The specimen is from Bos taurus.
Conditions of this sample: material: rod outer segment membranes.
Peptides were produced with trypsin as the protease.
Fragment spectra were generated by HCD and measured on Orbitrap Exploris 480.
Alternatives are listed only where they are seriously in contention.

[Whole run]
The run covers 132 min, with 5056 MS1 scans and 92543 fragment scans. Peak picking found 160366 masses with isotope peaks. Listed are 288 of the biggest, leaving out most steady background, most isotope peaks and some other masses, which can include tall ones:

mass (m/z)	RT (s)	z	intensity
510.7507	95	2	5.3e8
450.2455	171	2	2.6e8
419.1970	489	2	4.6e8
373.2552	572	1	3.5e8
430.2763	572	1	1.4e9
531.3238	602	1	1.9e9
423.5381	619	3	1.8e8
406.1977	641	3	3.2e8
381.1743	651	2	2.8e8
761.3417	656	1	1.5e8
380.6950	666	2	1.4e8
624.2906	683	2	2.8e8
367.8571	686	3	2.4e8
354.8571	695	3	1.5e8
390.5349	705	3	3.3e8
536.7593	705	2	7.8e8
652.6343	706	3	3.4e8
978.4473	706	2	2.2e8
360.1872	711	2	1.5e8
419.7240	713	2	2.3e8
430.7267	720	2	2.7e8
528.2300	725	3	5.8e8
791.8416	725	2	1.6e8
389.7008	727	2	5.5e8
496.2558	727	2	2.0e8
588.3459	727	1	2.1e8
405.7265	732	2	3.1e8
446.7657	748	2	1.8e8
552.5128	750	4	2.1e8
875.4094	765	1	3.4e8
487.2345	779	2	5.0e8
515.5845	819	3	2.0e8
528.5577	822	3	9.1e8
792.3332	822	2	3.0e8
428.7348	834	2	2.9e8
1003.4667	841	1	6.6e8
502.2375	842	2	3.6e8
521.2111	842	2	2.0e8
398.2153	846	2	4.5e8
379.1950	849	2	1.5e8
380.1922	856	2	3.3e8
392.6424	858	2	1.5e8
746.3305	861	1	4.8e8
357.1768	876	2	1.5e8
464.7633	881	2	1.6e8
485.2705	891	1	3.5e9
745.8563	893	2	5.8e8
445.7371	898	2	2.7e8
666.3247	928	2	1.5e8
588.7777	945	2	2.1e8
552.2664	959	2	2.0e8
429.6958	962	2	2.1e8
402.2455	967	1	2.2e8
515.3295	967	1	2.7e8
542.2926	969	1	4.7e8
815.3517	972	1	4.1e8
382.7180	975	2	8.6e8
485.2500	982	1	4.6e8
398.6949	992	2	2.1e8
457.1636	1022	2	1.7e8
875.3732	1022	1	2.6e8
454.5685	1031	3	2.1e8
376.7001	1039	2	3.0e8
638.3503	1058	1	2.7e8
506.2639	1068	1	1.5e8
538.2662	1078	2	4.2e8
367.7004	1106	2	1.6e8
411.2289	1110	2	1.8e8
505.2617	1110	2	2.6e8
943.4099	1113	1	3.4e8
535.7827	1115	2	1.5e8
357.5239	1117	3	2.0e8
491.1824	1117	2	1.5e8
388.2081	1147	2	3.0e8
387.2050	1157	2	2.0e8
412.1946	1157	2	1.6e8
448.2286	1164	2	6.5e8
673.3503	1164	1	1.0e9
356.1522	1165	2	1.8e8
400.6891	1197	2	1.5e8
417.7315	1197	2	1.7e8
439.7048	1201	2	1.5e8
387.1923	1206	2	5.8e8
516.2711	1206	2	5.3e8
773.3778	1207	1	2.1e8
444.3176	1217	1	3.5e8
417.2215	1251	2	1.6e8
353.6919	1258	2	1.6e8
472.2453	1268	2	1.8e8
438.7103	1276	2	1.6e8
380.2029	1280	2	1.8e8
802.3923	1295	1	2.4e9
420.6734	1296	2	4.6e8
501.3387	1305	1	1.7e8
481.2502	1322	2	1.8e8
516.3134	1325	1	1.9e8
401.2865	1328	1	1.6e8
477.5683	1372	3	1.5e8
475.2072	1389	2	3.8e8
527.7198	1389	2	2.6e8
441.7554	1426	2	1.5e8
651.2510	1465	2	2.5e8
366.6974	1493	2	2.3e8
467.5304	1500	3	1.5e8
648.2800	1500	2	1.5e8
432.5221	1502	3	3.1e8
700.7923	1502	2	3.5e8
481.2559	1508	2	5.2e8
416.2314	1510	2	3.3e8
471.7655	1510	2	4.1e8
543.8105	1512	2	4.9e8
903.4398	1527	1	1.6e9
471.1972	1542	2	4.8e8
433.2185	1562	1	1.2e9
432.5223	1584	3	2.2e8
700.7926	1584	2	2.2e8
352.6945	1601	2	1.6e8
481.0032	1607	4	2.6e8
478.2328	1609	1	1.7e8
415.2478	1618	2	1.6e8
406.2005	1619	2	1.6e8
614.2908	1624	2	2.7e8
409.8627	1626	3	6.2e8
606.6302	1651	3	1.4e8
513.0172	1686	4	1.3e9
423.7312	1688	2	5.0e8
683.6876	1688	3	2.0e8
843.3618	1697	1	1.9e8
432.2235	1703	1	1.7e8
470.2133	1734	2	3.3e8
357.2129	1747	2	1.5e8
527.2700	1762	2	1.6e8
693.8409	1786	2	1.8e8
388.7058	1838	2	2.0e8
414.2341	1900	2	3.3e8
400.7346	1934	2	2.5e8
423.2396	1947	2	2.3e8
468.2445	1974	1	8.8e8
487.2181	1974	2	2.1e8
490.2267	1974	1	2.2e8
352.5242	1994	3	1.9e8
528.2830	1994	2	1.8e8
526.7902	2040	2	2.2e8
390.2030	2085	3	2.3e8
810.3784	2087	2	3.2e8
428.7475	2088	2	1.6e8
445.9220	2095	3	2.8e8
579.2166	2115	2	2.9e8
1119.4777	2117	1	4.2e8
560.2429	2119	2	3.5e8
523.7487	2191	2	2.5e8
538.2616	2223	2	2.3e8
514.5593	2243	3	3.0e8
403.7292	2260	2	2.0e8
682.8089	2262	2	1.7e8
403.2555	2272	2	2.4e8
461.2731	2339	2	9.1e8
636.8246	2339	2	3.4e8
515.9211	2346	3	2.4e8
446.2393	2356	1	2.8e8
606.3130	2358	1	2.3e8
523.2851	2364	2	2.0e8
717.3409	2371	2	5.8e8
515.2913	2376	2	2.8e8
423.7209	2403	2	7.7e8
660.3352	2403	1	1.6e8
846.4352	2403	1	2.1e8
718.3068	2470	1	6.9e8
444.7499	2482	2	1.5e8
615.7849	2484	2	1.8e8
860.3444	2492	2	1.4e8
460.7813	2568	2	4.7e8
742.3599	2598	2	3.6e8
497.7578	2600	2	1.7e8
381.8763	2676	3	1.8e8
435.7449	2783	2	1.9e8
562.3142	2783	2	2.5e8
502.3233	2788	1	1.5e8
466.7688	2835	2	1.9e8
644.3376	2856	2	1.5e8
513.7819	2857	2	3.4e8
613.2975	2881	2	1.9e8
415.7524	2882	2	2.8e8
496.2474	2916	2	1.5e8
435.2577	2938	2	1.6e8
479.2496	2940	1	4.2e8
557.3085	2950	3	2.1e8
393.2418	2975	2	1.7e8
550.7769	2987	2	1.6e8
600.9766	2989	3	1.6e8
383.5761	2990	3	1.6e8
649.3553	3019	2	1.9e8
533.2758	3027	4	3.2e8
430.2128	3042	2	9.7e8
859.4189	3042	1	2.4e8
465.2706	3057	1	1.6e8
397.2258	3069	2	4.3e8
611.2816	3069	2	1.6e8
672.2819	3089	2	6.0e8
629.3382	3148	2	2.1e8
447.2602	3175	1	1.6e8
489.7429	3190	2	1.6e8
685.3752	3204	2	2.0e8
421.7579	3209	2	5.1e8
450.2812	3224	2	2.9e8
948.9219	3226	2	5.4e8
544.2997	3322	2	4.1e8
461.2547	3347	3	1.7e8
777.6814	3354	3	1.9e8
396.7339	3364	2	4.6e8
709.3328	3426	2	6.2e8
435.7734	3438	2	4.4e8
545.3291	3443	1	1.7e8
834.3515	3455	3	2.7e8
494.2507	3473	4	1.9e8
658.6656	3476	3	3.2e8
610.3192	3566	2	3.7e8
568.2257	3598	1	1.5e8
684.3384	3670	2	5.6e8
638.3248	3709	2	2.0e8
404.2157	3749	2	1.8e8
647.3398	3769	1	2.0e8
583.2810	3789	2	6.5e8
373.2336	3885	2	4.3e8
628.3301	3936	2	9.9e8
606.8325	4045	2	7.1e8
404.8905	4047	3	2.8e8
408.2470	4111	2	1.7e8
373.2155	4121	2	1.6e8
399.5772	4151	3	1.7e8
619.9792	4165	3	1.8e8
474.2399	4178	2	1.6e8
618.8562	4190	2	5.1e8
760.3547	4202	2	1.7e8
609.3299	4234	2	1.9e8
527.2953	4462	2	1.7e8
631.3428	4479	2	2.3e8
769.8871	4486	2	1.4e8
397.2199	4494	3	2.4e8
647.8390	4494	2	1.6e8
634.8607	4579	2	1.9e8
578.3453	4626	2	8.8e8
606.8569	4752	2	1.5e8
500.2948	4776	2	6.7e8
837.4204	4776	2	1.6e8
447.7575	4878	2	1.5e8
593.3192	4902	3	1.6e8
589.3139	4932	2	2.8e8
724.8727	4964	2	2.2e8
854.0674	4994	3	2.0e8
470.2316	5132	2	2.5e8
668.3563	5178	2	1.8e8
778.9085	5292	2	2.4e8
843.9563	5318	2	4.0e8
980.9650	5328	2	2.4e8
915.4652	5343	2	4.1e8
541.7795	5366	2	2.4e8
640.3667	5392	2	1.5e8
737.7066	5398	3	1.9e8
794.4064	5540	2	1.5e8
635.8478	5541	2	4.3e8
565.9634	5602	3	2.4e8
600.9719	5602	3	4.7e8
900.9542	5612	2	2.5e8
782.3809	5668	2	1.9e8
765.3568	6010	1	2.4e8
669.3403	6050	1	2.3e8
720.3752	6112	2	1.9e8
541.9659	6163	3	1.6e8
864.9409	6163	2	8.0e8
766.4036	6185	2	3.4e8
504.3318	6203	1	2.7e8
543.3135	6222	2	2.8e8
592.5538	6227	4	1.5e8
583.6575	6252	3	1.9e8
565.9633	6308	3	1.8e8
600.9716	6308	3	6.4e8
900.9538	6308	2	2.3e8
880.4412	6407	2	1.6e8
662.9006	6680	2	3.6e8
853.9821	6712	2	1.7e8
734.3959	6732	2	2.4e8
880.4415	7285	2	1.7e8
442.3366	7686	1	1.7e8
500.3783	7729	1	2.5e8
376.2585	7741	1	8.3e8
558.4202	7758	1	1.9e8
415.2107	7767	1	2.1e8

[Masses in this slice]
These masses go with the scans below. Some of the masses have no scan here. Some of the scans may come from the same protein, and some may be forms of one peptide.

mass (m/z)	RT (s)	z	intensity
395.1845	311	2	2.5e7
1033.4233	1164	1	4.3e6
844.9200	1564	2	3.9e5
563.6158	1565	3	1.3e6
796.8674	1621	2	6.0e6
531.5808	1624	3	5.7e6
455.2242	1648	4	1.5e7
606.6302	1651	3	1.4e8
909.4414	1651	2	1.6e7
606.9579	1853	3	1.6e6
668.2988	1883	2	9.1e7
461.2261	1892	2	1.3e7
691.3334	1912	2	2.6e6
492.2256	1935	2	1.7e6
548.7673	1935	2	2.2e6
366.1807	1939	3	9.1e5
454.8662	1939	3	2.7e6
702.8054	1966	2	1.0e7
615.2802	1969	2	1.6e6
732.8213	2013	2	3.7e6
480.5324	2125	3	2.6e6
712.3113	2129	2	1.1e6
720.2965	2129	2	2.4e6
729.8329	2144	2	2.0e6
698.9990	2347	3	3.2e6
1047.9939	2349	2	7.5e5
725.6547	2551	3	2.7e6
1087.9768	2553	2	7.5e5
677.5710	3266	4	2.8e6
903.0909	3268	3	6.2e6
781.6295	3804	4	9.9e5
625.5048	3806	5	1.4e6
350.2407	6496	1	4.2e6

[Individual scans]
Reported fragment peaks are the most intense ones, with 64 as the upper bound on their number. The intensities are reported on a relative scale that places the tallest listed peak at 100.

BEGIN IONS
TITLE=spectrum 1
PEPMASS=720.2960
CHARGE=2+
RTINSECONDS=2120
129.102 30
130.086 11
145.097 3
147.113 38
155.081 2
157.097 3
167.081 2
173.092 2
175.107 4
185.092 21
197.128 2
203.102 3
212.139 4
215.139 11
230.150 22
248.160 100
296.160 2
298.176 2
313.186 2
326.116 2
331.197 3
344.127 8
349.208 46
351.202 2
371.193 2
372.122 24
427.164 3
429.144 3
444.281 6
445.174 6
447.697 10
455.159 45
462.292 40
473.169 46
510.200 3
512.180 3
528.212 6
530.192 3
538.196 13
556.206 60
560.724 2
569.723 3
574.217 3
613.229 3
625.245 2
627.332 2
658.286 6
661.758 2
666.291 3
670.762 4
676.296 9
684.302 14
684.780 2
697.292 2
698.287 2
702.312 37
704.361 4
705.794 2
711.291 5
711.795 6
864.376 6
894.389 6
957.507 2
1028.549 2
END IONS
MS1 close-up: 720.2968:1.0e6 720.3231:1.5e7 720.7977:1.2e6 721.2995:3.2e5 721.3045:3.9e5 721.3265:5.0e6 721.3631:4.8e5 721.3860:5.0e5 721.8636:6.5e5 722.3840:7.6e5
Peak assignments: 215.139 -> y2 | 894.389 -> y8 | 447.697 -> y8++ | 684.780 -> y12++ | 173.092 -> b2 | 613.229 -> b11++ | 661.758 -> b12++ | 197.128 -> y2-H2O | 560.724 -> y10-H2O++ | 155.081 -> b2-H2O | 625.245 -> b6-H2O | 145.097 -> a2 | 711.291 -> precursor-H2O++ | 711.795 -> precursor-H2O++ iso1
Possible identities: {"ATEEDPKEAESPV, carrying a calcium ion in place of two protons (+37.947 Da) at an undetermined site": "25%", "other": "75%"}

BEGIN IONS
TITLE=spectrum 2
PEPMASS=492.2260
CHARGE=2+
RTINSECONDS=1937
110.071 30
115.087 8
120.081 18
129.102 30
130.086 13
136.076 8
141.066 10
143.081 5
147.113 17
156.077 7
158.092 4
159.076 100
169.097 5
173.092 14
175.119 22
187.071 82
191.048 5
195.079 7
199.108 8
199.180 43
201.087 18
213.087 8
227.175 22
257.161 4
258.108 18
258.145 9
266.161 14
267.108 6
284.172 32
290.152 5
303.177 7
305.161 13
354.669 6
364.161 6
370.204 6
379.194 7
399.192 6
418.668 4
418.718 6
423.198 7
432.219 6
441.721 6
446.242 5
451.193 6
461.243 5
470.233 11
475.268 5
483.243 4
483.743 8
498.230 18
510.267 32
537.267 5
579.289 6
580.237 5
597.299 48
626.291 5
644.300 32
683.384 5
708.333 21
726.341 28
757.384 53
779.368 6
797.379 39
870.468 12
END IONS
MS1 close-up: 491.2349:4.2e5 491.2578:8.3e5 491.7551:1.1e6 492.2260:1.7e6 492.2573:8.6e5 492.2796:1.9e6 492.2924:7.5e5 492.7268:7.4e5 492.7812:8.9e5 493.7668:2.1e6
Peak assignments: 147.113 -> y1 | 284.172 -> y2 | 510.267 -> y4 | 597.299 -> y5 | 726.341 -> y6 | 797.379 -> y7 | 399.192 -> y7++ | 187.071 -> b2 | 258.108 -> b3 | 129.102 -> y1-H2O | 130.086 -> y1-NH3 | 266.161 -> y2-H2O | 579.289 -> y5-H2O | 708.333 -> y6-H2O | 354.669 -> y6-H2O++ | 779.368 -> y7-H2O | 159.076 -> a2 | 115.087 -> internal AA-CO | 143.081 -> internal AA | 173.092 -> internal AE-CO | 201.087 -> internal AE | 267.108 -> internal EH | 364.161 -> internal PEH | 451.193 -> internal SPEH | 110.071 -> Imm-H
Possible identities: {"DAAESPEHK": "99%"}

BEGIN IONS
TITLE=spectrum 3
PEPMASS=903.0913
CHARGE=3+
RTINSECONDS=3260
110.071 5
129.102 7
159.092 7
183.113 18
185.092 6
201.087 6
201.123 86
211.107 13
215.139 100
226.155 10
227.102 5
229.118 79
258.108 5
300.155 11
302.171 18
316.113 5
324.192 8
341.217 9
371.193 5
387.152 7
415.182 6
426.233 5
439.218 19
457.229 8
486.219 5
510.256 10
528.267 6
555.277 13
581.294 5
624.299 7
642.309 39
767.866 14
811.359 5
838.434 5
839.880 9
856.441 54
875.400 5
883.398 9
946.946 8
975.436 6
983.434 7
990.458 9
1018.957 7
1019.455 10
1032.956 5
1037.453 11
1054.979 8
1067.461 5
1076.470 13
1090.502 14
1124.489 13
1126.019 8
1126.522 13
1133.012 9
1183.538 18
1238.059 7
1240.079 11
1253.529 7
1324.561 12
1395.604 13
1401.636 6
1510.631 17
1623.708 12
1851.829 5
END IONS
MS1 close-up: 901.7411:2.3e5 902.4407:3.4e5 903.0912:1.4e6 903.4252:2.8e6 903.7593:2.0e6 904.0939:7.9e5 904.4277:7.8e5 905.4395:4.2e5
Peak assignments: 215.139 -> y2 | 302.171 -> y3 | 856.441 -> y8 | 1401.636 -> y13 | 946.946 -> y17++ | 990.458 -> y18++ | 1054.979 -> y19++ | 1090.502 -> y20++ | 1126.019 -> y21++ | 1183.538 -> y22++ | 1240.079 -> y23++ | 229.118 -> b2 | 457.229 -> b4 | 528.267 -> b5 | 1851.829 -> b17 | 371.193 -> y7-H2O++ | 838.434 -> y8-H2O | 211.107 -> b2-H2O | 324.192 -> b3-H2O | 439.218 -> b4-H2O | 510.256 -> b5-H2O | 581.294 -> b6-H2O | 1238.059 -> b23-H2O++ | 201.123 -> a2 | 185.092 -> internal SP | 201.087 -> internal AE | 226.155 -> internal PK | 227.102 -> internal PE | 258.108 -> internal DAA | 300.155 -> internal IDA | 387.152 -> internal DAAE | 426.233 -> internal PKEA | 555.277 -> internal PKEAE | 642.309 -> internal PKEAES | 110.071 -> Imm-H | 1126.522 -> y21++ iso1
Possible identities: {"EVIDAAESPEHKATEEDPKEAESPV": "90%"}

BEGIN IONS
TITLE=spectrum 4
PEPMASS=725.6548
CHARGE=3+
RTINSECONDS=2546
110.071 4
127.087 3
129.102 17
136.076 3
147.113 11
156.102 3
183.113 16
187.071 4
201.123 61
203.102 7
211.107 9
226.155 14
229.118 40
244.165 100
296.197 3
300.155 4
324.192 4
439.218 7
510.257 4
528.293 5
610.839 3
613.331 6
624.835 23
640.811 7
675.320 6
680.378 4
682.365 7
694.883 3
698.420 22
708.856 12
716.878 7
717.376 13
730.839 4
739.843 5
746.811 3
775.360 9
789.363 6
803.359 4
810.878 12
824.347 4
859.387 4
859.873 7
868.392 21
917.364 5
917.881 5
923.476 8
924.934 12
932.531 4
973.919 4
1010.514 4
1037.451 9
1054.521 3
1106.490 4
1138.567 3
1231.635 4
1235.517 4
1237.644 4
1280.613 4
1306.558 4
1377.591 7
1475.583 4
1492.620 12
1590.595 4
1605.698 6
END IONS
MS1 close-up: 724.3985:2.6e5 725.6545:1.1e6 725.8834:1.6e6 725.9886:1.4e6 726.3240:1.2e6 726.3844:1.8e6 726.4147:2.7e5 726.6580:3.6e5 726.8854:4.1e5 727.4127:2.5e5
Compared with scan 3, the neutral mass is about 532.31 Da lighter. Shared peaks include scan 3's b2. Shifted by that mass, divided by the ion's charge: that scan's y20++ to 824.347 (y14++ here), y21++ to 859.873 (y15++ here), y23++ to 973.919 (y17++ here).
Peak assignments: 147.113 -> y1 | 244.165 -> y2 | 789.363 -> y7 | 1054.521 -> y9 | 1280.613 -> y11 | 640.811 -> y11++ | 824.347 -> y14++ | 859.873 -> y15++ | 973.919 -> y17++ | 229.118 -> b2 | 129.102 -> y1-H2O | 226.155 -> y2-H2O | 675.320 -> y12-H3PO4++ | 739.843 -> y13-H3PO4++ | 775.360 -> y14-H3PO4++ | 810.878 -> y15-H3PO4++ | 868.392 -> y16-H3PO4++ | 924.934 -> y17-H3PO4++ | 211.107 -> b2-H2O | 324.192 -> b3-H2O | 439.218 -> b4-H2O | 510.257 -> b5-H2O | 201.123 -> a2 | 187.071 -> internal DA | 300.155 -> internal IDA | 110.071 -> Imm-H
Possible identities: {"EVIDAAES[+79.9663]PEHKATEEDPK": "99%"}

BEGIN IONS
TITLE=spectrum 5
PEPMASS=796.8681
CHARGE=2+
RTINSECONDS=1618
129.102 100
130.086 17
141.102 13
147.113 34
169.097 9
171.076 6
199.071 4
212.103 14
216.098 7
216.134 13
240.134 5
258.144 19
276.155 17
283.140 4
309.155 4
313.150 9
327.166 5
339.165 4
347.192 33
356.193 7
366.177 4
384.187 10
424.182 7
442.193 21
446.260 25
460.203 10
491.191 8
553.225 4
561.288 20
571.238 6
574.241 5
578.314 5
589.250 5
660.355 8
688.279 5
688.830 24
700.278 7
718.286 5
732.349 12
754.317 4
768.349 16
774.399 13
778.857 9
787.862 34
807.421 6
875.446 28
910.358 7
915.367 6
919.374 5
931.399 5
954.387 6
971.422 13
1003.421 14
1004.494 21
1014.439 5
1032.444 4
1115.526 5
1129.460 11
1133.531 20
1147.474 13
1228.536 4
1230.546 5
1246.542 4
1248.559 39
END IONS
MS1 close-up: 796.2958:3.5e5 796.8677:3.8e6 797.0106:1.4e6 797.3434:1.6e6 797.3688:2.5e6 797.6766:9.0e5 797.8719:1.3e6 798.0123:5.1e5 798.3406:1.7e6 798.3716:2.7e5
Peak assignments: 147.113 -> y1 | 276.155 -> y2 | 347.192 -> y3 | 446.260 -> y4 | 561.288 -> y5 | 660.355 -> y6 | 774.399 -> y7 | 875.446 -> y8 | 1004.494 -> y9 | 1133.531 -> y10 | 1248.559 -> y11 | 688.830 -> y12++ | 732.349 -> y13++ | 460.203 -> b4 | 589.250 -> b5 | 718.286 -> b6 | 1032.444 -> b9 | 1147.474 -> b10 | 574.241 -> b10++ | 1246.542 -> b11 | 129.102 -> y1-H2O | 130.086 -> y1-NH3 | 258.144 -> y2-H2O | 1115.526 -> y10-H2O | 1230.546 -> y11-H2O | 199.071 -> b2-H2O | 327.166 -> b3-H2O | 442.193 -> b4-H2O | 571.238 -> b5-H2O | 700.278 -> b6-H2O | 915.367 -> b8-H2O | 1014.439 -> b9-H2O | 1129.460 -> b10-H2O | 1228.536 -> b11-H2O | 787.862 -> precursor-H2O++ | 216.098 -> internal TN | 216.134 -> internal SK
Possible identities: {"ESKDEETNVDVAEK": "99%"}

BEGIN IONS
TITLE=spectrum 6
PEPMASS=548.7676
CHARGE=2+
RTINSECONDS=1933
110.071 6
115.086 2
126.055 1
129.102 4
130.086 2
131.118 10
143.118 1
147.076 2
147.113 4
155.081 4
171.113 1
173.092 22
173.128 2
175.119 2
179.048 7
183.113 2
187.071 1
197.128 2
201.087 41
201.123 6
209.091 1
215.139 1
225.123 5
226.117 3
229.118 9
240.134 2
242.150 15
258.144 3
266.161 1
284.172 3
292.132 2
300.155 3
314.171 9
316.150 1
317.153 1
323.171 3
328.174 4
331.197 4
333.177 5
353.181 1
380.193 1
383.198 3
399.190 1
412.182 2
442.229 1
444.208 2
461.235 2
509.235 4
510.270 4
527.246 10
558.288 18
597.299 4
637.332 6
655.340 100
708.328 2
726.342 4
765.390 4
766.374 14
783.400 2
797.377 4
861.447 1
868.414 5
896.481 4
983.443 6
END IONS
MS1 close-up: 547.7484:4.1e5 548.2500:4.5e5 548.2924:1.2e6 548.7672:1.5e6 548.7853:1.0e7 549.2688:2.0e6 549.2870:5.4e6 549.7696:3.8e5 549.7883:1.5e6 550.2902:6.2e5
Against scan 2, the neutral mass is about 113.08 Da heavier. The two peak together, so the shorter may have broken off the longer in the ion source. The peaks in common include that scan's y1, y2, y4, y5, y6, y7 and y7++. Shifted by that mass: that scan's b2 to 300.155 (b3 here).
Peak assignments: 147.113 -> y1 | 284.172 -> y2 | 510.270 -> y4 | 597.299 -> y5 | 726.342 -> y6 | 797.377 -> y7 | 399.190 -> y7++ | 868.414 -> y8 | 983.443 -> y9 | 229.118 -> b2 | 300.155 -> b3 | 129.102 -> y1-H2O | 130.086 -> y1-NH3 | 266.161 -> y2-H2O | 708.328 -> y6-H2O | 353.181 -> b4-H2O | 201.123 -> a2 | 110.071 -> Imm-H
Possible identities: {"IDAAESPEHK": "99%"}

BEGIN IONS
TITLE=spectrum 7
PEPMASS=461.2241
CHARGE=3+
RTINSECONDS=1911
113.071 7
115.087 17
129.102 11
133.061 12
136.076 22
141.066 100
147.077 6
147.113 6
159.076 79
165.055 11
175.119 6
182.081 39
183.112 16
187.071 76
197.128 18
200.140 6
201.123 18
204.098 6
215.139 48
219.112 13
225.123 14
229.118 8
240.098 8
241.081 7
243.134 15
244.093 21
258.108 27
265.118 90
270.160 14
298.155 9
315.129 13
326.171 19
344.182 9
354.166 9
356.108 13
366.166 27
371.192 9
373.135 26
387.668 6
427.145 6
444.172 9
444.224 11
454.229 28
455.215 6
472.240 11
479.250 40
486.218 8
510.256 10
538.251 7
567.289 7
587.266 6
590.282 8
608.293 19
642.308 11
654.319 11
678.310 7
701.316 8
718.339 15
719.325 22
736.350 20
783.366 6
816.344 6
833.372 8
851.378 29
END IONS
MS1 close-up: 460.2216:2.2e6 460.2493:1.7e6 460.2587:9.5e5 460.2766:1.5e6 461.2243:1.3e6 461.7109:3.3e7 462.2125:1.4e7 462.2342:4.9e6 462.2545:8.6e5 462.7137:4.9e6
Peak assignments: 147.113 -> y1 | 567.289 -> y4 | 654.319 -> y5 | 783.366 -> y6 | 229.118 -> b2 | 129.102 -> y1-H2O | 510.256 -> b5-H2O | 201.123 -> a2 | 455.215 -> precursor-H2O+++
Possible identities: {"EVIDAAESPEH[+57.0215]K": "35%", "other": "65%"}

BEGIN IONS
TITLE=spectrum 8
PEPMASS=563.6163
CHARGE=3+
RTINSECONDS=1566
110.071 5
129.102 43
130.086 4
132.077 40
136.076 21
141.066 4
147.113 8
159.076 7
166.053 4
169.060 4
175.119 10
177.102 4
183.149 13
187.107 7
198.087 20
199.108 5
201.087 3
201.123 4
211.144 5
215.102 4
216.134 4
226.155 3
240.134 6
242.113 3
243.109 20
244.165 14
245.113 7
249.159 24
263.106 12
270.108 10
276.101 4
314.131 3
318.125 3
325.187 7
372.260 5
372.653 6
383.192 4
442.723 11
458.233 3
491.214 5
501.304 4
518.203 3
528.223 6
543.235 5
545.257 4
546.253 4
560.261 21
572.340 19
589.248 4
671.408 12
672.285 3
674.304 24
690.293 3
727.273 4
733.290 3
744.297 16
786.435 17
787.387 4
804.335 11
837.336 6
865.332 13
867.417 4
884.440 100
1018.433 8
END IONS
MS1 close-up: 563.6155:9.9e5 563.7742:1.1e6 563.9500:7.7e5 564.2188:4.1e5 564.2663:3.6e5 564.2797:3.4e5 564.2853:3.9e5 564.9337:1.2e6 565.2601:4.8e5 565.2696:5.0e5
Peak assignments: 147.113 -> y1 | 244.165 -> y2 | 372.260 -> y3 | 501.304 -> y4 | 572.340 -> y5 | 671.408 -> y6 | 786.435 -> y7 | 216.134 -> b2 | 589.248 -> b5 | 690.293 -> b6 | 804.335 -> b7 | 1018.433 -> b9 | 129.102 -> y1-H2O | 130.086 -> y1-NH3 | 226.155 -> y2-H2O | 199.108 -> b2-NH3 | 314.131 -> b3-NH3 | 672.285 -> b6-H2O
Possible identities: {"SKDEETNVDVAEKPK": "99%"}

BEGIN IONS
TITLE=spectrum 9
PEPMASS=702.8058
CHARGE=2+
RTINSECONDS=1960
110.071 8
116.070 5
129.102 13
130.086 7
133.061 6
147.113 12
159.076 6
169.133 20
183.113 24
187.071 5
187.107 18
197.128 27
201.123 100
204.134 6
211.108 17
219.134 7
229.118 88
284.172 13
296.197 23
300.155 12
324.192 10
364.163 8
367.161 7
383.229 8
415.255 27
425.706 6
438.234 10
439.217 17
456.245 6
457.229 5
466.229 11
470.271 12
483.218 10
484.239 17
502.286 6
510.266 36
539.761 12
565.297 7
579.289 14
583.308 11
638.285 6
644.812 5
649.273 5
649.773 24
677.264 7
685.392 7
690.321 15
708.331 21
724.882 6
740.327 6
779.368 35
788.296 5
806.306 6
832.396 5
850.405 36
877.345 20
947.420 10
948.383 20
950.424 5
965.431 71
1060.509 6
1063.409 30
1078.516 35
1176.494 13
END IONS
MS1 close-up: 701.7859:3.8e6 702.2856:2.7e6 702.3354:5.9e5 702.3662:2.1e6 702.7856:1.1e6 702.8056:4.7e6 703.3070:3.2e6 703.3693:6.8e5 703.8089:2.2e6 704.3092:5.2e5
Against scan 4, this peptide measures about 770.35 Da lighter. Shared peaks include scan 4's b2 and y1. Shifted by that mass: that scan's y9 to 284.172 (y2 here), y11 to 510.266 (y4 here).
Peak assignments: 147.113 -> y1 | 284.172 -> y2 | 510.266 -> y4 | 677.264 -> y5 | 806.306 -> y6 | 877.345 -> y7 | 948.383 -> y8 | 1063.409 -> y9 | 1176.494 -> y10 | 638.285 -> y11++ | 229.118 -> b2 | 457.229 -> b4 | 129.102 -> y1-H2O | 130.086 -> y1-NH3 | 579.289 -> y5-H3PO4 | 708.331 -> y6-H3PO4 | 788.296 -> y6-H2O | 779.368 -> y7-H3PO4 | 850.405 -> y8-H3PO4 | 425.706 -> y8-H3PO4++ | 965.431 -> y9-H3PO4 | 483.218 -> y9-H3PO4++ | 1078.516 -> y10-H3PO4 | 539.761 -> y10-H3PO4++ | 211.108 -> b2-H2O | 324.192 -> b3-H2O | 439.217 -> b4-H2O | 201.123 -> a2 | 159.076 -> internal DA-CO | 187.071 -> internal DA | 300.155 -> internal IDA | 364.163 -> internal PEH | 110.071 -> Imm-H
Possible identities: {"EVIDAAES[+79.9663]PEHK": "99%"}

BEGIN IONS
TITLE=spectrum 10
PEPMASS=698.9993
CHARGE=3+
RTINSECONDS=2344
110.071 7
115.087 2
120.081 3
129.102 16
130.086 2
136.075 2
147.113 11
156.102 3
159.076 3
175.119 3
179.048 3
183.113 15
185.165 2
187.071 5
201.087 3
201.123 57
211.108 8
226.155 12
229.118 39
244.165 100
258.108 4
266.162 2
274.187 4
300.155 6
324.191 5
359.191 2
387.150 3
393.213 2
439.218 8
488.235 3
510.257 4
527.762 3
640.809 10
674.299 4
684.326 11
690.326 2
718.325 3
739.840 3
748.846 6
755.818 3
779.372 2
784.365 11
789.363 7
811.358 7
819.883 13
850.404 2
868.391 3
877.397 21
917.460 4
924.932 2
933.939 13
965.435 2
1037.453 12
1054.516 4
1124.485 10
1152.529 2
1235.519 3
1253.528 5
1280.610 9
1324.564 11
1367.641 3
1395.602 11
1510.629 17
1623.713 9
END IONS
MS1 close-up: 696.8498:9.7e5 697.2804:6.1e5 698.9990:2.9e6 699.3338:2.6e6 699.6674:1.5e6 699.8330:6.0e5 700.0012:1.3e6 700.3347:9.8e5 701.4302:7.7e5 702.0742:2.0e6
Against scan 4, the neutral mass is about 79.97 Da lighter. Recurring here: scan 4's b2, y1, y2, y7, y9, y11 and y11++. Moved by the same mass, divided by the ion's charge: scan 4's y14++ to 784.365, y15++ to 819.883, y17++ to 933.939.
Peak assignments: 147.113 -> y1 | 244.165 -> y2 | 359.191 -> y3 | 488.235 -> y4 | 718.325 -> y6 | 789.363 -> y7 | 917.460 -> y8 | 1054.516 -> y9 | 527.762 -> y9++ | 1280.610 -> y11 | 640.809 -> y11++ | 1367.641 -> y12 | 684.326 -> y12++ | 748.846 -> y13++ | 784.365 -> y14++ | 819.883 -> y15++ | 877.397 -> y16++ | 933.939 -> y17++ | 229.118 -> b2 | 129.102 -> y1-H2O | 130.086 -> y1-NH3 | 226.155 -> y2-H2O | 739.840 -> y13-H2O++ | 868.391 -> y16-H2O++ | 924.932 -> y17-H2O++ | 211.108 -> b2-H2O | 324.191 -> b3-H2O | 439.218 -> b4-H2O | 510.257 -> b5-H2O | 201.123 -> a2 | 159.076 -> internal DA-CO | 187.071 -> internal DA | 201.087 -> internal AE | 258.108 -> internal DAA | 266.162 -> internal HK | 300.155 -> internal IDA | 387.150 -> internal DAAE | 110.071 -> Imm-H
Possible identities: {"EVIDAAESPEHKATEEDPK": "99%"}

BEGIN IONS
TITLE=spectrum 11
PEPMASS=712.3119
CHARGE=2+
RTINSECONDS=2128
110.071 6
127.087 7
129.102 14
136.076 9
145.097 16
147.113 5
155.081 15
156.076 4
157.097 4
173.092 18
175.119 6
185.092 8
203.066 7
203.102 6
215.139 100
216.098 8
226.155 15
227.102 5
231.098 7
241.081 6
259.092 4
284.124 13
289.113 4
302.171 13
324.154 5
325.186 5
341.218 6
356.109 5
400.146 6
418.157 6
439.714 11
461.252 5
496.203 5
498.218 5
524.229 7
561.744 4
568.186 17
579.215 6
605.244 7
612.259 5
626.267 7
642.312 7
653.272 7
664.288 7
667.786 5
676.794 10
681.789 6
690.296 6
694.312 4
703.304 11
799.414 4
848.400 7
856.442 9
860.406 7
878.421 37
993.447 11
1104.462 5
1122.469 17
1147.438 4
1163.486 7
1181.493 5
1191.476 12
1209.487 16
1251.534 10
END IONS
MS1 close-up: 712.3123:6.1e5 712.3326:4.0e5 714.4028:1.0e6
Peak assignments: 215.139 -> y2 | 302.171 -> y3 | 524.229 -> y5 | 653.272 -> y6 | 878.421 -> y8 | 439.714 -> y8++ | 993.447 -> y9 | 561.744 -> y10++ | 1251.534 -> y11 | 626.267 -> y11++ | 676.794 -> y12++ | 173.092 -> b2 | 1209.487 -> b11 | 605.244 -> b11++ | 860.406 -> y8-H2O | 667.786 -> y12-H2O++ | 155.081 -> b2-H2O | 284.124 -> b3-H2O | 1191.476 -> b11-H2O | 145.097 -> a2 | 1181.493 -> a11 | 703.304 -> precursor-H2O++ | 157.097 -> internal SP-CO | 185.092 -> internal SP | 203.102 -> internal TE-CO | 226.155 -> internal PK | 231.098 -> internal TE | 241.081 -> internal EE-H2O | 259.092 -> internal EE | 664.288 -> internal PKEAE[+21.9819]S
Possible identities: {"ATEEDPKEAESPV with a sodium ion in place of a proton (+21.982 Da) (unlocalised)": "90%"}

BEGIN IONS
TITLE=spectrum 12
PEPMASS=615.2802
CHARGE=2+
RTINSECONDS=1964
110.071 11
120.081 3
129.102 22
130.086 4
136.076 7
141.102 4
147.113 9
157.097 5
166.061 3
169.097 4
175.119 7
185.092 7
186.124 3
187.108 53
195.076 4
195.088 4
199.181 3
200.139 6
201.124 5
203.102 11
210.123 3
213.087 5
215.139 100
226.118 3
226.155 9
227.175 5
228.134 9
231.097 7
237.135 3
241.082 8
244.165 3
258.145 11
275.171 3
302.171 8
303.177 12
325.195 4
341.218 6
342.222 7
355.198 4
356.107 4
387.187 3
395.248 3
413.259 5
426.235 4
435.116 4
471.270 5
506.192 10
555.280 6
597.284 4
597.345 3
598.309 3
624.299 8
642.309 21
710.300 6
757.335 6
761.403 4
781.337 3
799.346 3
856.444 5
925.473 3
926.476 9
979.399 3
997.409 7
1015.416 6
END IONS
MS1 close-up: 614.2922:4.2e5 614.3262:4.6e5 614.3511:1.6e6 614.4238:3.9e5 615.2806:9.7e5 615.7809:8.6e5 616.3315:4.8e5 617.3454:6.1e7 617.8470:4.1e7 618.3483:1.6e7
Relative to scan 3, this peptide measures about 1477.71 Da lighter. Shared peaks include scan 3's y2, y3 and y8.
Peak assignments: 215.139 -> y2 | 302.171 -> y3 | 856.444 -> y8 | 799.346 -> b7 | 1015.416 -> b9 | 241.082 -> b2-H2O | 356.107 -> b3-H2O | 710.300 -> b6-H2O | 781.337 -> b7-H2O | 997.409 -> b9-H2O | 231.097 -> a2 | 355.198 -> internal PKE | 426.235 -> internal PKEA | 555.280 -> internal PKEAE | 642.309 -> internal PKEAES
Possible identities: {"EEDPKEAESPV": "80%", "other": "20%"}

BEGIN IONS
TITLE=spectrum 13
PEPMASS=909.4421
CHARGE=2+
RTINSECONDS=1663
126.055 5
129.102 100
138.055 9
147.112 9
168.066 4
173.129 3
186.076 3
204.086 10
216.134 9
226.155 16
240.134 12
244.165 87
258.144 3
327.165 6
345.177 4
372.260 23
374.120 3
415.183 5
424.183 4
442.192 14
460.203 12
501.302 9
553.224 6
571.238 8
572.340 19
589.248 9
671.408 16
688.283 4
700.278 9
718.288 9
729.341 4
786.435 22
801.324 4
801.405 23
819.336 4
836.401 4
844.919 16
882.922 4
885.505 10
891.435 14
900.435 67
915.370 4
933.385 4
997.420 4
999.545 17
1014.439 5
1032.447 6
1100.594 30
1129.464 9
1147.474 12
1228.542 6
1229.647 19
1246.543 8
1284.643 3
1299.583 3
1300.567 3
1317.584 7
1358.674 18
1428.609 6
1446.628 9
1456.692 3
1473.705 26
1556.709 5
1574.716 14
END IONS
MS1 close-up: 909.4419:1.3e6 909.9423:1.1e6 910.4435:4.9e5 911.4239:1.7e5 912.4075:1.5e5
Compared with scan 8, this peptide measures about 129.04 Da heavier. Recurring here: scan 8's y1, y2, y3, y4, y5, y6 and y7. Shifted by that mass: that scan's b2 to 345.177 (b3 here), b5 to 718.288 (b6 here), b6 to 819.336 (b7 here), b7 to 933.385 (b8 here), b9 to 1147.474 (b10 here).
Peak assignments: 147.112 -> y1 | 244.165 -> y2 | 372.260 -> y3 | 501.302 -> y4 | 572.340 -> y5 | 671.408 -> y6 | 786.435 -> y7 | 885.505 -> y8 | 999.545 -> y9 | 1100.594 -> y10 | 1229.647 -> y11 | 1358.674 -> y12 | 1473.705 -> y13 | 801.405 -> y14++ | 844.919 -> y15++ | 345.177 -> b3 | 460.203 -> b4 | 589.248 -> b5 | 718.288 -> b6 | 819.336 -> b7 | 933.385 -> b8 | 1032.447 -> b9 | 1147.474 -> b10 | 1246.543 -> b11 | 1317.584 -> b12 | 1446.628 -> b13 | 1574.716 -> b14 | 129.102 -> y1-H2O | 226.155 -> y2-H2O | 327.165 -> b3-H2O | 442.192 -> b4-H2O | 571.238 -> b5-H2O | 700.278 -> b6-H2O | 801.324 -> b7-H2O | 915.370 -> b8-H2O | 1014.439 -> b9-H2O | 1129.464 -> b10-H2O | 1228.542 -> b11-H2O | 1428.609 -> b13-H2O | 1556.709 -> b14-H2O | 900.435 -> precursor-H2O++ | 216.134 -> internal SK | 240.134 -> internal EK-H2O | 258.144 -> internal EK | 374.120 -> internal DEE | 415.183 -> internal DVAE
Possible identities: {"ESKDEETNVDVAEKPK": "99%"}

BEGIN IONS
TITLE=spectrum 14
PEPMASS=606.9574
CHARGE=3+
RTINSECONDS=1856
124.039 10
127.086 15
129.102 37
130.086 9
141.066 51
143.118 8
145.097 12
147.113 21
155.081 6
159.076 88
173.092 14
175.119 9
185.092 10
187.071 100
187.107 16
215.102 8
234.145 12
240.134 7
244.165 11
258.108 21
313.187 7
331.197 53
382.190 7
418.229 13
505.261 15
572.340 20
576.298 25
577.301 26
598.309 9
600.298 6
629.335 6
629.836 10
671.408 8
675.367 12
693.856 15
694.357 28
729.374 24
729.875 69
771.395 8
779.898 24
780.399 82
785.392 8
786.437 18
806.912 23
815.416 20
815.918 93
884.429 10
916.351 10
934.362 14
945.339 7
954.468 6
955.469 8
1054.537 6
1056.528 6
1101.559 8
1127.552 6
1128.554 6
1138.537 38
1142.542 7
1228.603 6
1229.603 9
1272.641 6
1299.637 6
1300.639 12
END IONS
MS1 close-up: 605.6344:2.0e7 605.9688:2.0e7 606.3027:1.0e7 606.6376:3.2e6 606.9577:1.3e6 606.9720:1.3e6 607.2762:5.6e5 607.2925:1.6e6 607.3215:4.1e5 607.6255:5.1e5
Compared with scan 13, the neutral mass is about 0.98 Da heavier. The peaks in common include scan 13's y1, y2, y5, y6 and y7. Shifted by that mass: that scan's b8 to 934.362.
Peak assignments: 147.113 -> y1 | 244.165 -> y2 | 572.340 -> y5 | 671.408 -> y6 | 786.437 -> y7 | 173.092 -> b3++ | 934.362 -> b8 | 129.102 -> y1-H2O | 130.086 -> y1-NH3 | 916.351 -> b8-H2O
Possible identities: {"ESKDEETN[+0.9840]VDVAEKPK": "85%", "other": "15%"}

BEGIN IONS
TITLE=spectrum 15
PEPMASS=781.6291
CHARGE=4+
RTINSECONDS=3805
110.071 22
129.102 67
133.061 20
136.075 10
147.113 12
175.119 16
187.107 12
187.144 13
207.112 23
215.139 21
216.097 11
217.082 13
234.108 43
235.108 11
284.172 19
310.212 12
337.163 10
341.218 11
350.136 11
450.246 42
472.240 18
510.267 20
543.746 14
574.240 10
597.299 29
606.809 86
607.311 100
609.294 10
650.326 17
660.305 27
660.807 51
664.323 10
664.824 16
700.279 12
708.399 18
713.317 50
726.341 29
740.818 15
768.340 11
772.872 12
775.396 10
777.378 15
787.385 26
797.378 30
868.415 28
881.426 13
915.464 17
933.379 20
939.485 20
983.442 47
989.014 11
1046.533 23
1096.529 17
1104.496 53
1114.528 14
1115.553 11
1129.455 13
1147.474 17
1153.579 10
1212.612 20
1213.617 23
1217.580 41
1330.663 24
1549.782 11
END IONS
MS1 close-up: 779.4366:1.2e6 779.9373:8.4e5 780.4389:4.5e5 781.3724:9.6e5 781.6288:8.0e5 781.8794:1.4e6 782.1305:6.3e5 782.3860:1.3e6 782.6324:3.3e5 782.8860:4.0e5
Compared with scan 13, the neutral mass is about 1305.62 Da heavier. The peaks in common include scan 13's b8, b10 and y1. Moved by the same mass: that scan's y2 to 1549.782 (y14 here).
Peak assignments: 147.113 -> y1 | 284.172 -> y2 | 207.112 -> y3++ | 510.267 -> y4 | 597.299 -> y5 | 726.341 -> y6 | 797.378 -> y7 | 868.415 -> y8 | 983.442 -> y9 | 1096.529 -> y10 | 1549.782 -> y14 | 775.396 -> y14++ | 939.485 -> y17++ | 989.014 -> y18++ | 1046.533 -> y19++ | 217.082 -> b2 | 933.379 -> b8 | 1147.474 -> b10 | 574.240 -> b10++ | 129.102 -> y1-H2O | 700.279 -> b6-H2O | 1129.455 -> b10-H2O | 777.378 -> precursor-NH3++++ | 110.071 -> Imm-H
Possible identities: {"ESKDEETNVDVAEKPKEVIDAAESPEHK": "99%"}

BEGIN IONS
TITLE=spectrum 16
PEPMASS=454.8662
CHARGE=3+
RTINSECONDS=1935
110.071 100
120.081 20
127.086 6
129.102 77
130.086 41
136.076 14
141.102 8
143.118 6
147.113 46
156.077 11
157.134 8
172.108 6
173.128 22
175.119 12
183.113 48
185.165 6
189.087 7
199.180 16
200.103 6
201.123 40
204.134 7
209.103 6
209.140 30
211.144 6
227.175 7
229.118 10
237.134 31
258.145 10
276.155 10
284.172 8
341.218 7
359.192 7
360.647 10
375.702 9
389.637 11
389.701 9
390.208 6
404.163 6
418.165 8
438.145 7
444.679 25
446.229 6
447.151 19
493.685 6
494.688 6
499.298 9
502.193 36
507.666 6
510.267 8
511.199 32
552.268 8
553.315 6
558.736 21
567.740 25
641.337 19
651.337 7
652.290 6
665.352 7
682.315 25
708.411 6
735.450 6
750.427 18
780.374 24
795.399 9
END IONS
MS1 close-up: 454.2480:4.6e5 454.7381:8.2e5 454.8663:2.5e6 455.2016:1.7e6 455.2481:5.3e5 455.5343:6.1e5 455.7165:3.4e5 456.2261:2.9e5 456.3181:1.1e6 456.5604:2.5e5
Against scan 9, this peptide measures about 42.02 Da lighter. The peaks in common include scan 9's b2, y1, y2 and y4.
Peak assignments: 147.113 -> y1 | 284.172 -> y2 | 510.267 -> y4 | 418.165 -> y7++ | 511.199 -> y9++ | 567.740 -> y10++ | 229.118 -> b2 | 129.102 -> y1-H2O | 130.086 -> y1-NH3 | 444.679 -> y8-H2O++ | 502.193 -> y9-H2O++ | 558.736 -> y10-H2O++ | 201.123 -> a2 | 110.071 -> Imm-H
Possible identities: {"EVIDAAESPEHK + a calcium ion in place of two protons (+37.947 Da) (site open)": "90%"}

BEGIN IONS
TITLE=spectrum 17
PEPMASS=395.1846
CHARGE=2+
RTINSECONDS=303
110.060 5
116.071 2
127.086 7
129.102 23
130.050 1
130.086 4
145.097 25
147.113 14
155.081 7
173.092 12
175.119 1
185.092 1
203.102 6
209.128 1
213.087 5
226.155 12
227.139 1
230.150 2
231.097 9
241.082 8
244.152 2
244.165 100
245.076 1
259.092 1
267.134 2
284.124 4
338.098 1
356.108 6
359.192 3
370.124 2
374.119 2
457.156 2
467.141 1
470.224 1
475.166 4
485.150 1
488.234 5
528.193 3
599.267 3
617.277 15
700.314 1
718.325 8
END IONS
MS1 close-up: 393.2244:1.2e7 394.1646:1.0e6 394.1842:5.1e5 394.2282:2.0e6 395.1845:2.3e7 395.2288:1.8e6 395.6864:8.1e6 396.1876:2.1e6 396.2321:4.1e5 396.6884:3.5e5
Compared with scan 10, this peptide measures about 1305.62 Da lighter. Recurring here: that scan's y1, y2, y3, y4 and y6.
Peak assignments: 147.113 -> y1 | 244.165 -> y2 | 359.192 -> y3 | 488.234 -> y4 | 617.277 -> y5 | 718.325 -> y6 | 173.092 -> b2 | 129.102 -> y1-H2O | 130.086 -> y1-NH3 | 226.155 -> y2-H2O | 227.139 -> y2-NH3 | 470.224 -> y4-H2O | 599.267 -> y5-H2O | 700.314 -> y6-H2O | 155.081 -> b2-H2O | 284.124 -> b3-H2O | 528.193 -> b5-H2O | 145.097 -> a2 | 185.092 -> internal DP-CO | 203.102 -> internal TE-CO | 213.087 -> internal DP | 231.097 -> internal TE | 241.082 -> internal EE-H2O | 245.076 -> internal ED | 259.092 -> internal EE | 356.108 -> internal EED-H2O | 374.119 -> internal EED | 475.166 -> internal TEED
Possible identities: {"ATEEDPK": "99%"}

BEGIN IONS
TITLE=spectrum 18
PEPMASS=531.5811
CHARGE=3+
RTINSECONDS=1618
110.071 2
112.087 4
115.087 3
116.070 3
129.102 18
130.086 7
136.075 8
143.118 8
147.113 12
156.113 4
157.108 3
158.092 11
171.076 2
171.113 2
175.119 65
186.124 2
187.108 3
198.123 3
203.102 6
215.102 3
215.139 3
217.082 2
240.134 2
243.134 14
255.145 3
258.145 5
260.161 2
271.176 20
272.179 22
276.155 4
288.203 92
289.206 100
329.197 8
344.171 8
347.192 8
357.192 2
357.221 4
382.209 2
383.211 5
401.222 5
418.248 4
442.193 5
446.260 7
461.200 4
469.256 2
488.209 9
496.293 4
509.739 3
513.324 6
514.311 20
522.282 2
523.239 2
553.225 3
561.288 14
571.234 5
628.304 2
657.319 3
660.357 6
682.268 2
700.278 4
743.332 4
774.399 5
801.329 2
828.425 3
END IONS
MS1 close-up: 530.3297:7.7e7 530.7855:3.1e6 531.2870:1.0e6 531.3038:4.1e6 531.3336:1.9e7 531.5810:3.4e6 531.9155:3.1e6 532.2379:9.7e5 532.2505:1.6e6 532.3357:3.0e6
The same neutral mass as scan 5, in a different charge state and at about the same time. The peaks in common include scan 5's y1, y2, y3, y4, y5, y6 and y7.
Peak assignments: 147.113 -> y1 | 276.155 -> y2 | 347.192 -> y3 | 446.260 -> y4 | 561.288 -> y5 | 660.357 -> y6 | 774.399 -> y7 | 217.082 -> b2 | 129.102 -> y1-H2O | 130.086 -> y1-NH3 | 258.145 -> y2-H2O | 442.193 -> b4-H2O | 571.234 -> b5-H2O | 700.278 -> b6-H2O | 801.329 -> b7-H2O
Possible identities: {"ESKDEETNVDVAEK": "90%"}

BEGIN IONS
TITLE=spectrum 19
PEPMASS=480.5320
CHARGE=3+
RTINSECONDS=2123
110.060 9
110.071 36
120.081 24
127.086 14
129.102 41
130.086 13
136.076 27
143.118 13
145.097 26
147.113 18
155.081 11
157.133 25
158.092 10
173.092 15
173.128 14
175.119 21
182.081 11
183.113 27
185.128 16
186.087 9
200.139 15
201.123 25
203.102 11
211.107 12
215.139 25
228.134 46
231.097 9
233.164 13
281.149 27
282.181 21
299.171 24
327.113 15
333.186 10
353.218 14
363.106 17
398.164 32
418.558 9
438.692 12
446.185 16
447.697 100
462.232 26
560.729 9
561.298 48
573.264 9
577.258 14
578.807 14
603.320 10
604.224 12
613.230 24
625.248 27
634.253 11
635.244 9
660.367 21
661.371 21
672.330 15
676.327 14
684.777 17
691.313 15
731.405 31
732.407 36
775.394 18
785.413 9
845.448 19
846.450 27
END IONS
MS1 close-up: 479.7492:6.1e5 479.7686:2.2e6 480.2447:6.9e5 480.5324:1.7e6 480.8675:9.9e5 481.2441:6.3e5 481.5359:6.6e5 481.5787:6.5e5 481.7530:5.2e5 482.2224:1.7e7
Peak assignments: 215.139 -> y2 | 447.697 -> y8++ | 634.253 -> y11++ | 684.777 -> y12++ | 173.092 -> b2 | 613.230 -> b11++ | 438.692 -> y8-H2O++ | 560.729 -> y10-H2O++ | 155.081 -> b2-H2O | 625.248 -> b6-H2O | 604.224 -> b11-H2O++ | 145.097 -> a2
Possible identities: {"ATEEDPKEAESPV plus a calcium ion in place of two protons (+37.947 Da), site not determined": "35%", "other": "65%"}

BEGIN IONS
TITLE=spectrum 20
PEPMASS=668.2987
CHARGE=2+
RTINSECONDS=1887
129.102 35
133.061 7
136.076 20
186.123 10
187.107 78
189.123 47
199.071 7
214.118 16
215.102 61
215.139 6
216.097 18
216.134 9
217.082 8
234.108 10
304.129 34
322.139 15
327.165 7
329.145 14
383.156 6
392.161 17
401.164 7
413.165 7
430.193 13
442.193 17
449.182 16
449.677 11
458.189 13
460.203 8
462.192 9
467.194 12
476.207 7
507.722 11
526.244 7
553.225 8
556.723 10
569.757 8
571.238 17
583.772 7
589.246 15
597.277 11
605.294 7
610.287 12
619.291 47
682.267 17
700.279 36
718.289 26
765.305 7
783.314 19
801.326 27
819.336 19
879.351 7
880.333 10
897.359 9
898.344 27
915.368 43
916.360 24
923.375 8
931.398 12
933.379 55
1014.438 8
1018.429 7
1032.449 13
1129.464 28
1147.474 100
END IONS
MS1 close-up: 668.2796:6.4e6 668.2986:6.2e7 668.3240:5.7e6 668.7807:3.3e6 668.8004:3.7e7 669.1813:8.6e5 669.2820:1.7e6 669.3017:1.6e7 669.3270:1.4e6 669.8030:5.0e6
Relative to scan 5, the neutral mass is about 257.14 Da lighter. Recurring here: scan 5's b4, b5, b6, b9 and b10. Moved by the same mass: that scan's y4 to 189.123 (y2 here).
Peak assignments: 189.123 -> y2 | 217.082 -> b2 | 460.203 -> b4 | 589.246 -> b5 | 718.289 -> b6 | 819.336 -> b7 | 933.379 -> b8 | 467.194 -> b8++ | 1032.449 -> b9 | 1147.474 -> b10 | 199.071 -> b2-H2O | 327.165 -> b3-H2O | 442.193 -> b4-H2O | 571.238 -> b5-H2O | 700.279 -> b6-H2O | 801.326 -> b7-H2O | 401.164 -> b7-H2O++ | 915.368 -> b8-H2O | 916.360 -> b8-NH3 | 458.189 -> b8-H2O++ | 1014.438 -> b9-H2O | 507.722 -> b9-H2O++ | 1129.464 -> b10-H2O | 186.123 -> internal NV-CO | 187.107 -> internal VD-CO | 214.118 -> internal NV | 215.102 -> internal VD | 216.097 -> internal TN | 216.134 -> internal SK | 329.145 -> internal NVD | 430.193 -> internal TNVD
Possible identities: {"ESKDEETNVDVA": "99%"}

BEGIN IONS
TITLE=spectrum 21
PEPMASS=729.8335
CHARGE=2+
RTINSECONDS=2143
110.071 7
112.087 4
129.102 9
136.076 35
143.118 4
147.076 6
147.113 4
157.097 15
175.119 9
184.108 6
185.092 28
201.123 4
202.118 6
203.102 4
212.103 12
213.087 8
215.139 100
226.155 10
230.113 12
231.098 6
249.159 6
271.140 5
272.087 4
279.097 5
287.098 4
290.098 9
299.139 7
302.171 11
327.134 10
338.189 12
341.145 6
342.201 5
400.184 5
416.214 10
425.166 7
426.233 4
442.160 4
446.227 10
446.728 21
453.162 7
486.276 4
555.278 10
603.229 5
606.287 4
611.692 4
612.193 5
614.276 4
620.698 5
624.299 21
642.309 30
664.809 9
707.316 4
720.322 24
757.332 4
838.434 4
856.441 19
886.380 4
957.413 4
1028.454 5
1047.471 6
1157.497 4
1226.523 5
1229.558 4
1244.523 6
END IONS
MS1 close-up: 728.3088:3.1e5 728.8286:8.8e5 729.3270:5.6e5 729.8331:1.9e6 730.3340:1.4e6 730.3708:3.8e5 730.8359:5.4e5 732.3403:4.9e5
Compared with scan 11, this peptide measures about 35.04 Da heavier. Shared peaks include scan 11's y2 and y3. Shifted by that mass: scan 11's b11 to 1244.523.
Peak assignments: 215.139 -> y2 | 302.171 -> y3 | 856.441 -> y8 | 1229.558 -> y11 | 230.113 -> b2 | 603.229 -> b5 | 957.413 -> b8 | 1028.454 -> b9 | 1157.497 -> b10 | 1244.523 -> b11 | 838.434 -> y8-H2O | 212.103 -> b2-H2O | 341.145 -> b3-H2O | 1226.523 -> b11-H2O | 202.118 -> a2 | 426.233 -> internal PKEA | 555.278 -> internal PKEAE | 642.309 -> internal PKEAES
Possible identities: {"[+57.0215]-ATEEDPKEAESPV": "70%", "other": "30%"}

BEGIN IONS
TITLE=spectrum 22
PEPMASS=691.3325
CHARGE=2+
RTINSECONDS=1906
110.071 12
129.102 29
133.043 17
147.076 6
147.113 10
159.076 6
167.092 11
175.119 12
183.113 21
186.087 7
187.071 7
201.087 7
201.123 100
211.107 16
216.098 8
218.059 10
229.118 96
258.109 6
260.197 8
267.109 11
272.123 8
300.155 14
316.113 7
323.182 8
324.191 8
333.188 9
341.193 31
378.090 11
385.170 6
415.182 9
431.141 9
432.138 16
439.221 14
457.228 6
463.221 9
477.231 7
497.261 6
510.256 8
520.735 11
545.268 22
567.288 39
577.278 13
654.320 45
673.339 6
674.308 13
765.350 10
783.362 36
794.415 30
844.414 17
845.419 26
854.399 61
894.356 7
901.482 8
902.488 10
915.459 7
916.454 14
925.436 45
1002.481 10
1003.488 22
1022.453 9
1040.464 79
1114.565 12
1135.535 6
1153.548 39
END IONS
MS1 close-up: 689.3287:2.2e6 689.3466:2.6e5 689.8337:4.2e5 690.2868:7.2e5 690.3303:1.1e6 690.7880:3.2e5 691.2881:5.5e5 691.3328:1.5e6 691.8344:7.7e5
Against scan 16, the neutral mass is about 19.07 Da heavier. The peaks in common include that scan's b2 and y1. Moved by the same mass, divided by the ion's charge: scan 16's y9++ to 520.735, y10++ to 577.278.
Peak assignments: 147.113 -> y1 | 341.193 -> y2 | 567.288 -> y4 | 654.320 -> y5 | 783.362 -> y6 | 854.399 -> y7 | 925.436 -> y8 | 463.221 -> y8++ | 1040.464 -> y9 | 520.735 -> y9++ | 1153.548 -> y10 | 577.278 -> y10++ | 229.118 -> b2 | 457.228 -> b4 | 129.102 -> y1-H2O | 323.182 -> y2-H2O | 765.350 -> y6-H2O | 1022.453 -> y9-H2O | 1135.535 -> y10-H2O | 211.107 -> b2-H2O | 324.191 -> b3-H2O | 439.221 -> b4-H2O | 510.256 -> b5-H2O | 201.123 -> a2 | 159.076 -> internal DA-CO | 187.071 -> internal DA | 201.087 -> internal AE | 258.109 -> internal DAA | 272.123 -> internal AAE | 300.155 -> internal IDA | 385.170 -> internal AESP | 110.071 -> Imm-H
Possible identities: {"EVIDAAESPEH[+57.0215]K": "75%", "other": "25%"}

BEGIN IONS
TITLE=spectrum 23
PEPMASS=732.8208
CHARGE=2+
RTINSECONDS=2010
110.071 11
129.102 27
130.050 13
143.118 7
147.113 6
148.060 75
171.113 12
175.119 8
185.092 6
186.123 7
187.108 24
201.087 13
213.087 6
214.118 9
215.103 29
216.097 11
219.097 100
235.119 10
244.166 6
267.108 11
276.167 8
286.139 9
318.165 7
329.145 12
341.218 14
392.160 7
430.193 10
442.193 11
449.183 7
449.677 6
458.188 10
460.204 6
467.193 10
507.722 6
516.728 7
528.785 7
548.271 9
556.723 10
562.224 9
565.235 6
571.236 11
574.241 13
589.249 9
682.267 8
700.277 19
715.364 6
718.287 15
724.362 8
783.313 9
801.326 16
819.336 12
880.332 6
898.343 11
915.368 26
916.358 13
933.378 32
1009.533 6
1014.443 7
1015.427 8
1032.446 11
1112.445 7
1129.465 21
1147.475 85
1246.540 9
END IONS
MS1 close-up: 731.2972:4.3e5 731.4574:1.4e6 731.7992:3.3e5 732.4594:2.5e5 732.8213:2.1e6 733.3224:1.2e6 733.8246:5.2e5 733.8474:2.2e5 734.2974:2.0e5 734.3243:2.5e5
Against scan 18, this peptide measures about 128.09 Da lighter. Moved by the same mass: that scan's y2 to 148.060 (y1 here), y3 to 219.097 (y2 here), y4 to 318.165 (y3 here).
Peak assignments: 148.060 -> y1 | 219.097 -> y2 | 318.165 -> y3 | 460.204 -> b4 | 589.249 -> b5 | 718.287 -> b6 | 819.336 -> b7 | 933.378 -> b8 | 467.193 -> b8++ | 1032.446 -> b9 | 516.728 -> b9++ | 1147.475 -> b10 | 574.241 -> b10++ | 1246.540 -> b11 | 130.050 -> y1-H2O | 201.087 -> y2-H2O | 442.193 -> b4-H2O | 571.236 -> b5-H2O | 700.277 -> b6-H2O | 801.326 -> b7-H2O | 915.368 -> b8-H2O | 916.358 -> b8-NH3 | 458.188 -> b8-H2O++ | 1014.443 -> b9-H2O | 1015.427 -> b9-NH3 | 507.722 -> b9-H2O++ | 1129.465 -> b10-H2O | 565.235 -> b10-H2O++ | 143.118 -> internal VA-CO | 171.113 -> internal VA | 186.123 -> internal NV-CO | 187.108 -> internal VD-CO | 214.118 -> internal NV | 215.103 -> internal VD | 216.097 -> internal TN | 286.139 -> internal DVA | 329.145 -> internal NVD | 430.193 -> internal TNVD
Possible identities: {"ESKDEETNVDVAE": "99%"}

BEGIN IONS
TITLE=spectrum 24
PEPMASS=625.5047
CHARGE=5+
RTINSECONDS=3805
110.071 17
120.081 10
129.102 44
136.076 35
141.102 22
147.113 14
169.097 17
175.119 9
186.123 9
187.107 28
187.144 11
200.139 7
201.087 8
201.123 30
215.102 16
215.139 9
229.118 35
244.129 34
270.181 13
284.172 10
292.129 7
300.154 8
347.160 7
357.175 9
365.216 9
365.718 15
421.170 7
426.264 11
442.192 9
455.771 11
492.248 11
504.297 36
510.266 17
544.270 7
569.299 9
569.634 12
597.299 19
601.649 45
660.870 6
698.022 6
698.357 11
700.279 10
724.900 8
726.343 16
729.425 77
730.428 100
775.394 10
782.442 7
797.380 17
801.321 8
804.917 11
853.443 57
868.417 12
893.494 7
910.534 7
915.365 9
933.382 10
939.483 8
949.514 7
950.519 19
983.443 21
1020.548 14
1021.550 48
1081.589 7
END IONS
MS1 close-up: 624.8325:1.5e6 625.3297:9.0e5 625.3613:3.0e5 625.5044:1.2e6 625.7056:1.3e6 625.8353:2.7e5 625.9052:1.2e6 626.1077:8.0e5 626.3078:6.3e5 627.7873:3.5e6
The same neutral mass as scan 15, at another charge and at about the same time. The peaks in common include that scan's y4, y5, y6, y7, y8, y9, y14++ and y17++.
Peak assignments: 147.113 -> y1 | 284.172 -> y2 | 510.266 -> y4 | 597.299 -> y5 | 726.343 -> y6 | 797.380 -> y7 | 868.417 -> y8 | 983.443 -> y9 | 775.394 -> y14++ | 939.483 -> y17++ | 698.022 -> y19+++ | 933.382 -> b8 | 129.102 -> y1-H2O | 442.192 -> b4-H2O | 700.279 -> b6-H2O | 801.321 -> b7-H2O | 915.365 -> b8-H2O | 110.071 -> Imm-H | 698.357 -> y19+++ iso1
Possible identities: {"ESKDEETNVDVAEKPKEVIDAAESPEHK": "90%"}

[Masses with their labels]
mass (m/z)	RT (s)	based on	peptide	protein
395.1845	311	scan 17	ATEEDPK	SLC16A1 (or a close relative)
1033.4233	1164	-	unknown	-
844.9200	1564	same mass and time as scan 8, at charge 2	SKDEETNVDVAEKPK	SLC16A1
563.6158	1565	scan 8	SKDEETNVDVAEKPK	SLC16A1
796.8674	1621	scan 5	ESKDEETNVDVAEK	SLC16A1
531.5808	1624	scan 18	ESKDEETNVDVAEK	SLC16A1
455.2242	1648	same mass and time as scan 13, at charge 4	ESKDEETNVDVAEKPK	SLC16A1
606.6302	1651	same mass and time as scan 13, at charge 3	ESKDEETNVDVAEKPK	SLC16A1
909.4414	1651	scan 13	ESKDEETNVDVAEKPK	SLC16A1
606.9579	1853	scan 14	ESKDEETN[+0.9840]VDVAEKPK	SLC16A1
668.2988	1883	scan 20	ESKDEETNVDVA	SLC16A1
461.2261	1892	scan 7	EVIDAAESPEH[+57.0215]K (only a guess)	SLC16A1, if the peptide is right
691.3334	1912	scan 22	EVIDAAESPEH[+57.0215]K (uncertain)	SLC16A1, if the peptide is right
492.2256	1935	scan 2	DAAESPEHK	SLC16A1
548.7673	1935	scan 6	IDAAESPEHK	SLC16A1
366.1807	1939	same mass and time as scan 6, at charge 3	IDAAESPEHK	SLC16A1
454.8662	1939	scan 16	EVIDAAESPEHK and a calcium ion in place of two protons (+37.947 Da), position not fixed by the fragments	SLC16A1
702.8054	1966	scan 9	EVIDAAES[+79.9663]PEHK	SLC16A1
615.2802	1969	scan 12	EEDPKEAESPV (uncertain)	SLC16A1, if the peptide is right
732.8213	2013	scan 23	ESKDEETNVDVAE	SLC16A1
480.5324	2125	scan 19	ATEEDPKEAESPV + a calcium ion in place of two protons (+37.947 Da) (site open) (only a guess)	SLC16A1, if the peptide is right
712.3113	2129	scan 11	ATEEDPKEAESPV with a sodium ion in place of a proton (+21.982 Da); the site is not settled	SLC16A1
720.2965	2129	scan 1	ATEEDPKEAESPV with a calcium ion in place of two protons (+37.947 Da) (unlocalised) (only a guess)	SLC16A1, if the peptide is right
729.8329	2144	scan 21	[+57.0215]-ATEEDPKEAESPV (uncertain)	SLC16A1, if the peptide is right
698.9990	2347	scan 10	EVIDAAESPEHKATEEDPK	SLC16A1
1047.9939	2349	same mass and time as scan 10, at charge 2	EVIDAAESPEHKATEEDPK	SLC16A1
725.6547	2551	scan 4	EVIDAAES[+79.9663]PEHKATEEDPK	SLC16A1
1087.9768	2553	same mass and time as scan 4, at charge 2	EVIDAAES[+79.9663]PEHKATEEDPK	SLC16A1
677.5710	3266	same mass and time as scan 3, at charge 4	EVIDAAESPEHKATEEDPKEAESPV	SLC16A1
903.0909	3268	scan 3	EVIDAAESPEHKATEEDPKEAESPV	SLC16A1
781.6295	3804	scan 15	ESKDEETNVDVAEKPKEVIDAAESPEHK	SLC16A1
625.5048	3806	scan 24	ESKDEETNVDVAEKPKEVIDAAESPEHK	SLC16A1
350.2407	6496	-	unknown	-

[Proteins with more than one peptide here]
- Scans 2, 3, 4, 5, 6, 8, 9, 10, 11, 13, 14, 15, 16, 17, 18, 20, 23 and 24: 13 peptides of Monocarboxylate transporter 1 (SLC16A1, Q3MHW6). These scans cover residues 461-501 of its 501 residues. 1 of the peptides could also come from a close relative. Scans 1, 7, 12, 19, 21 and 22 may belong here too.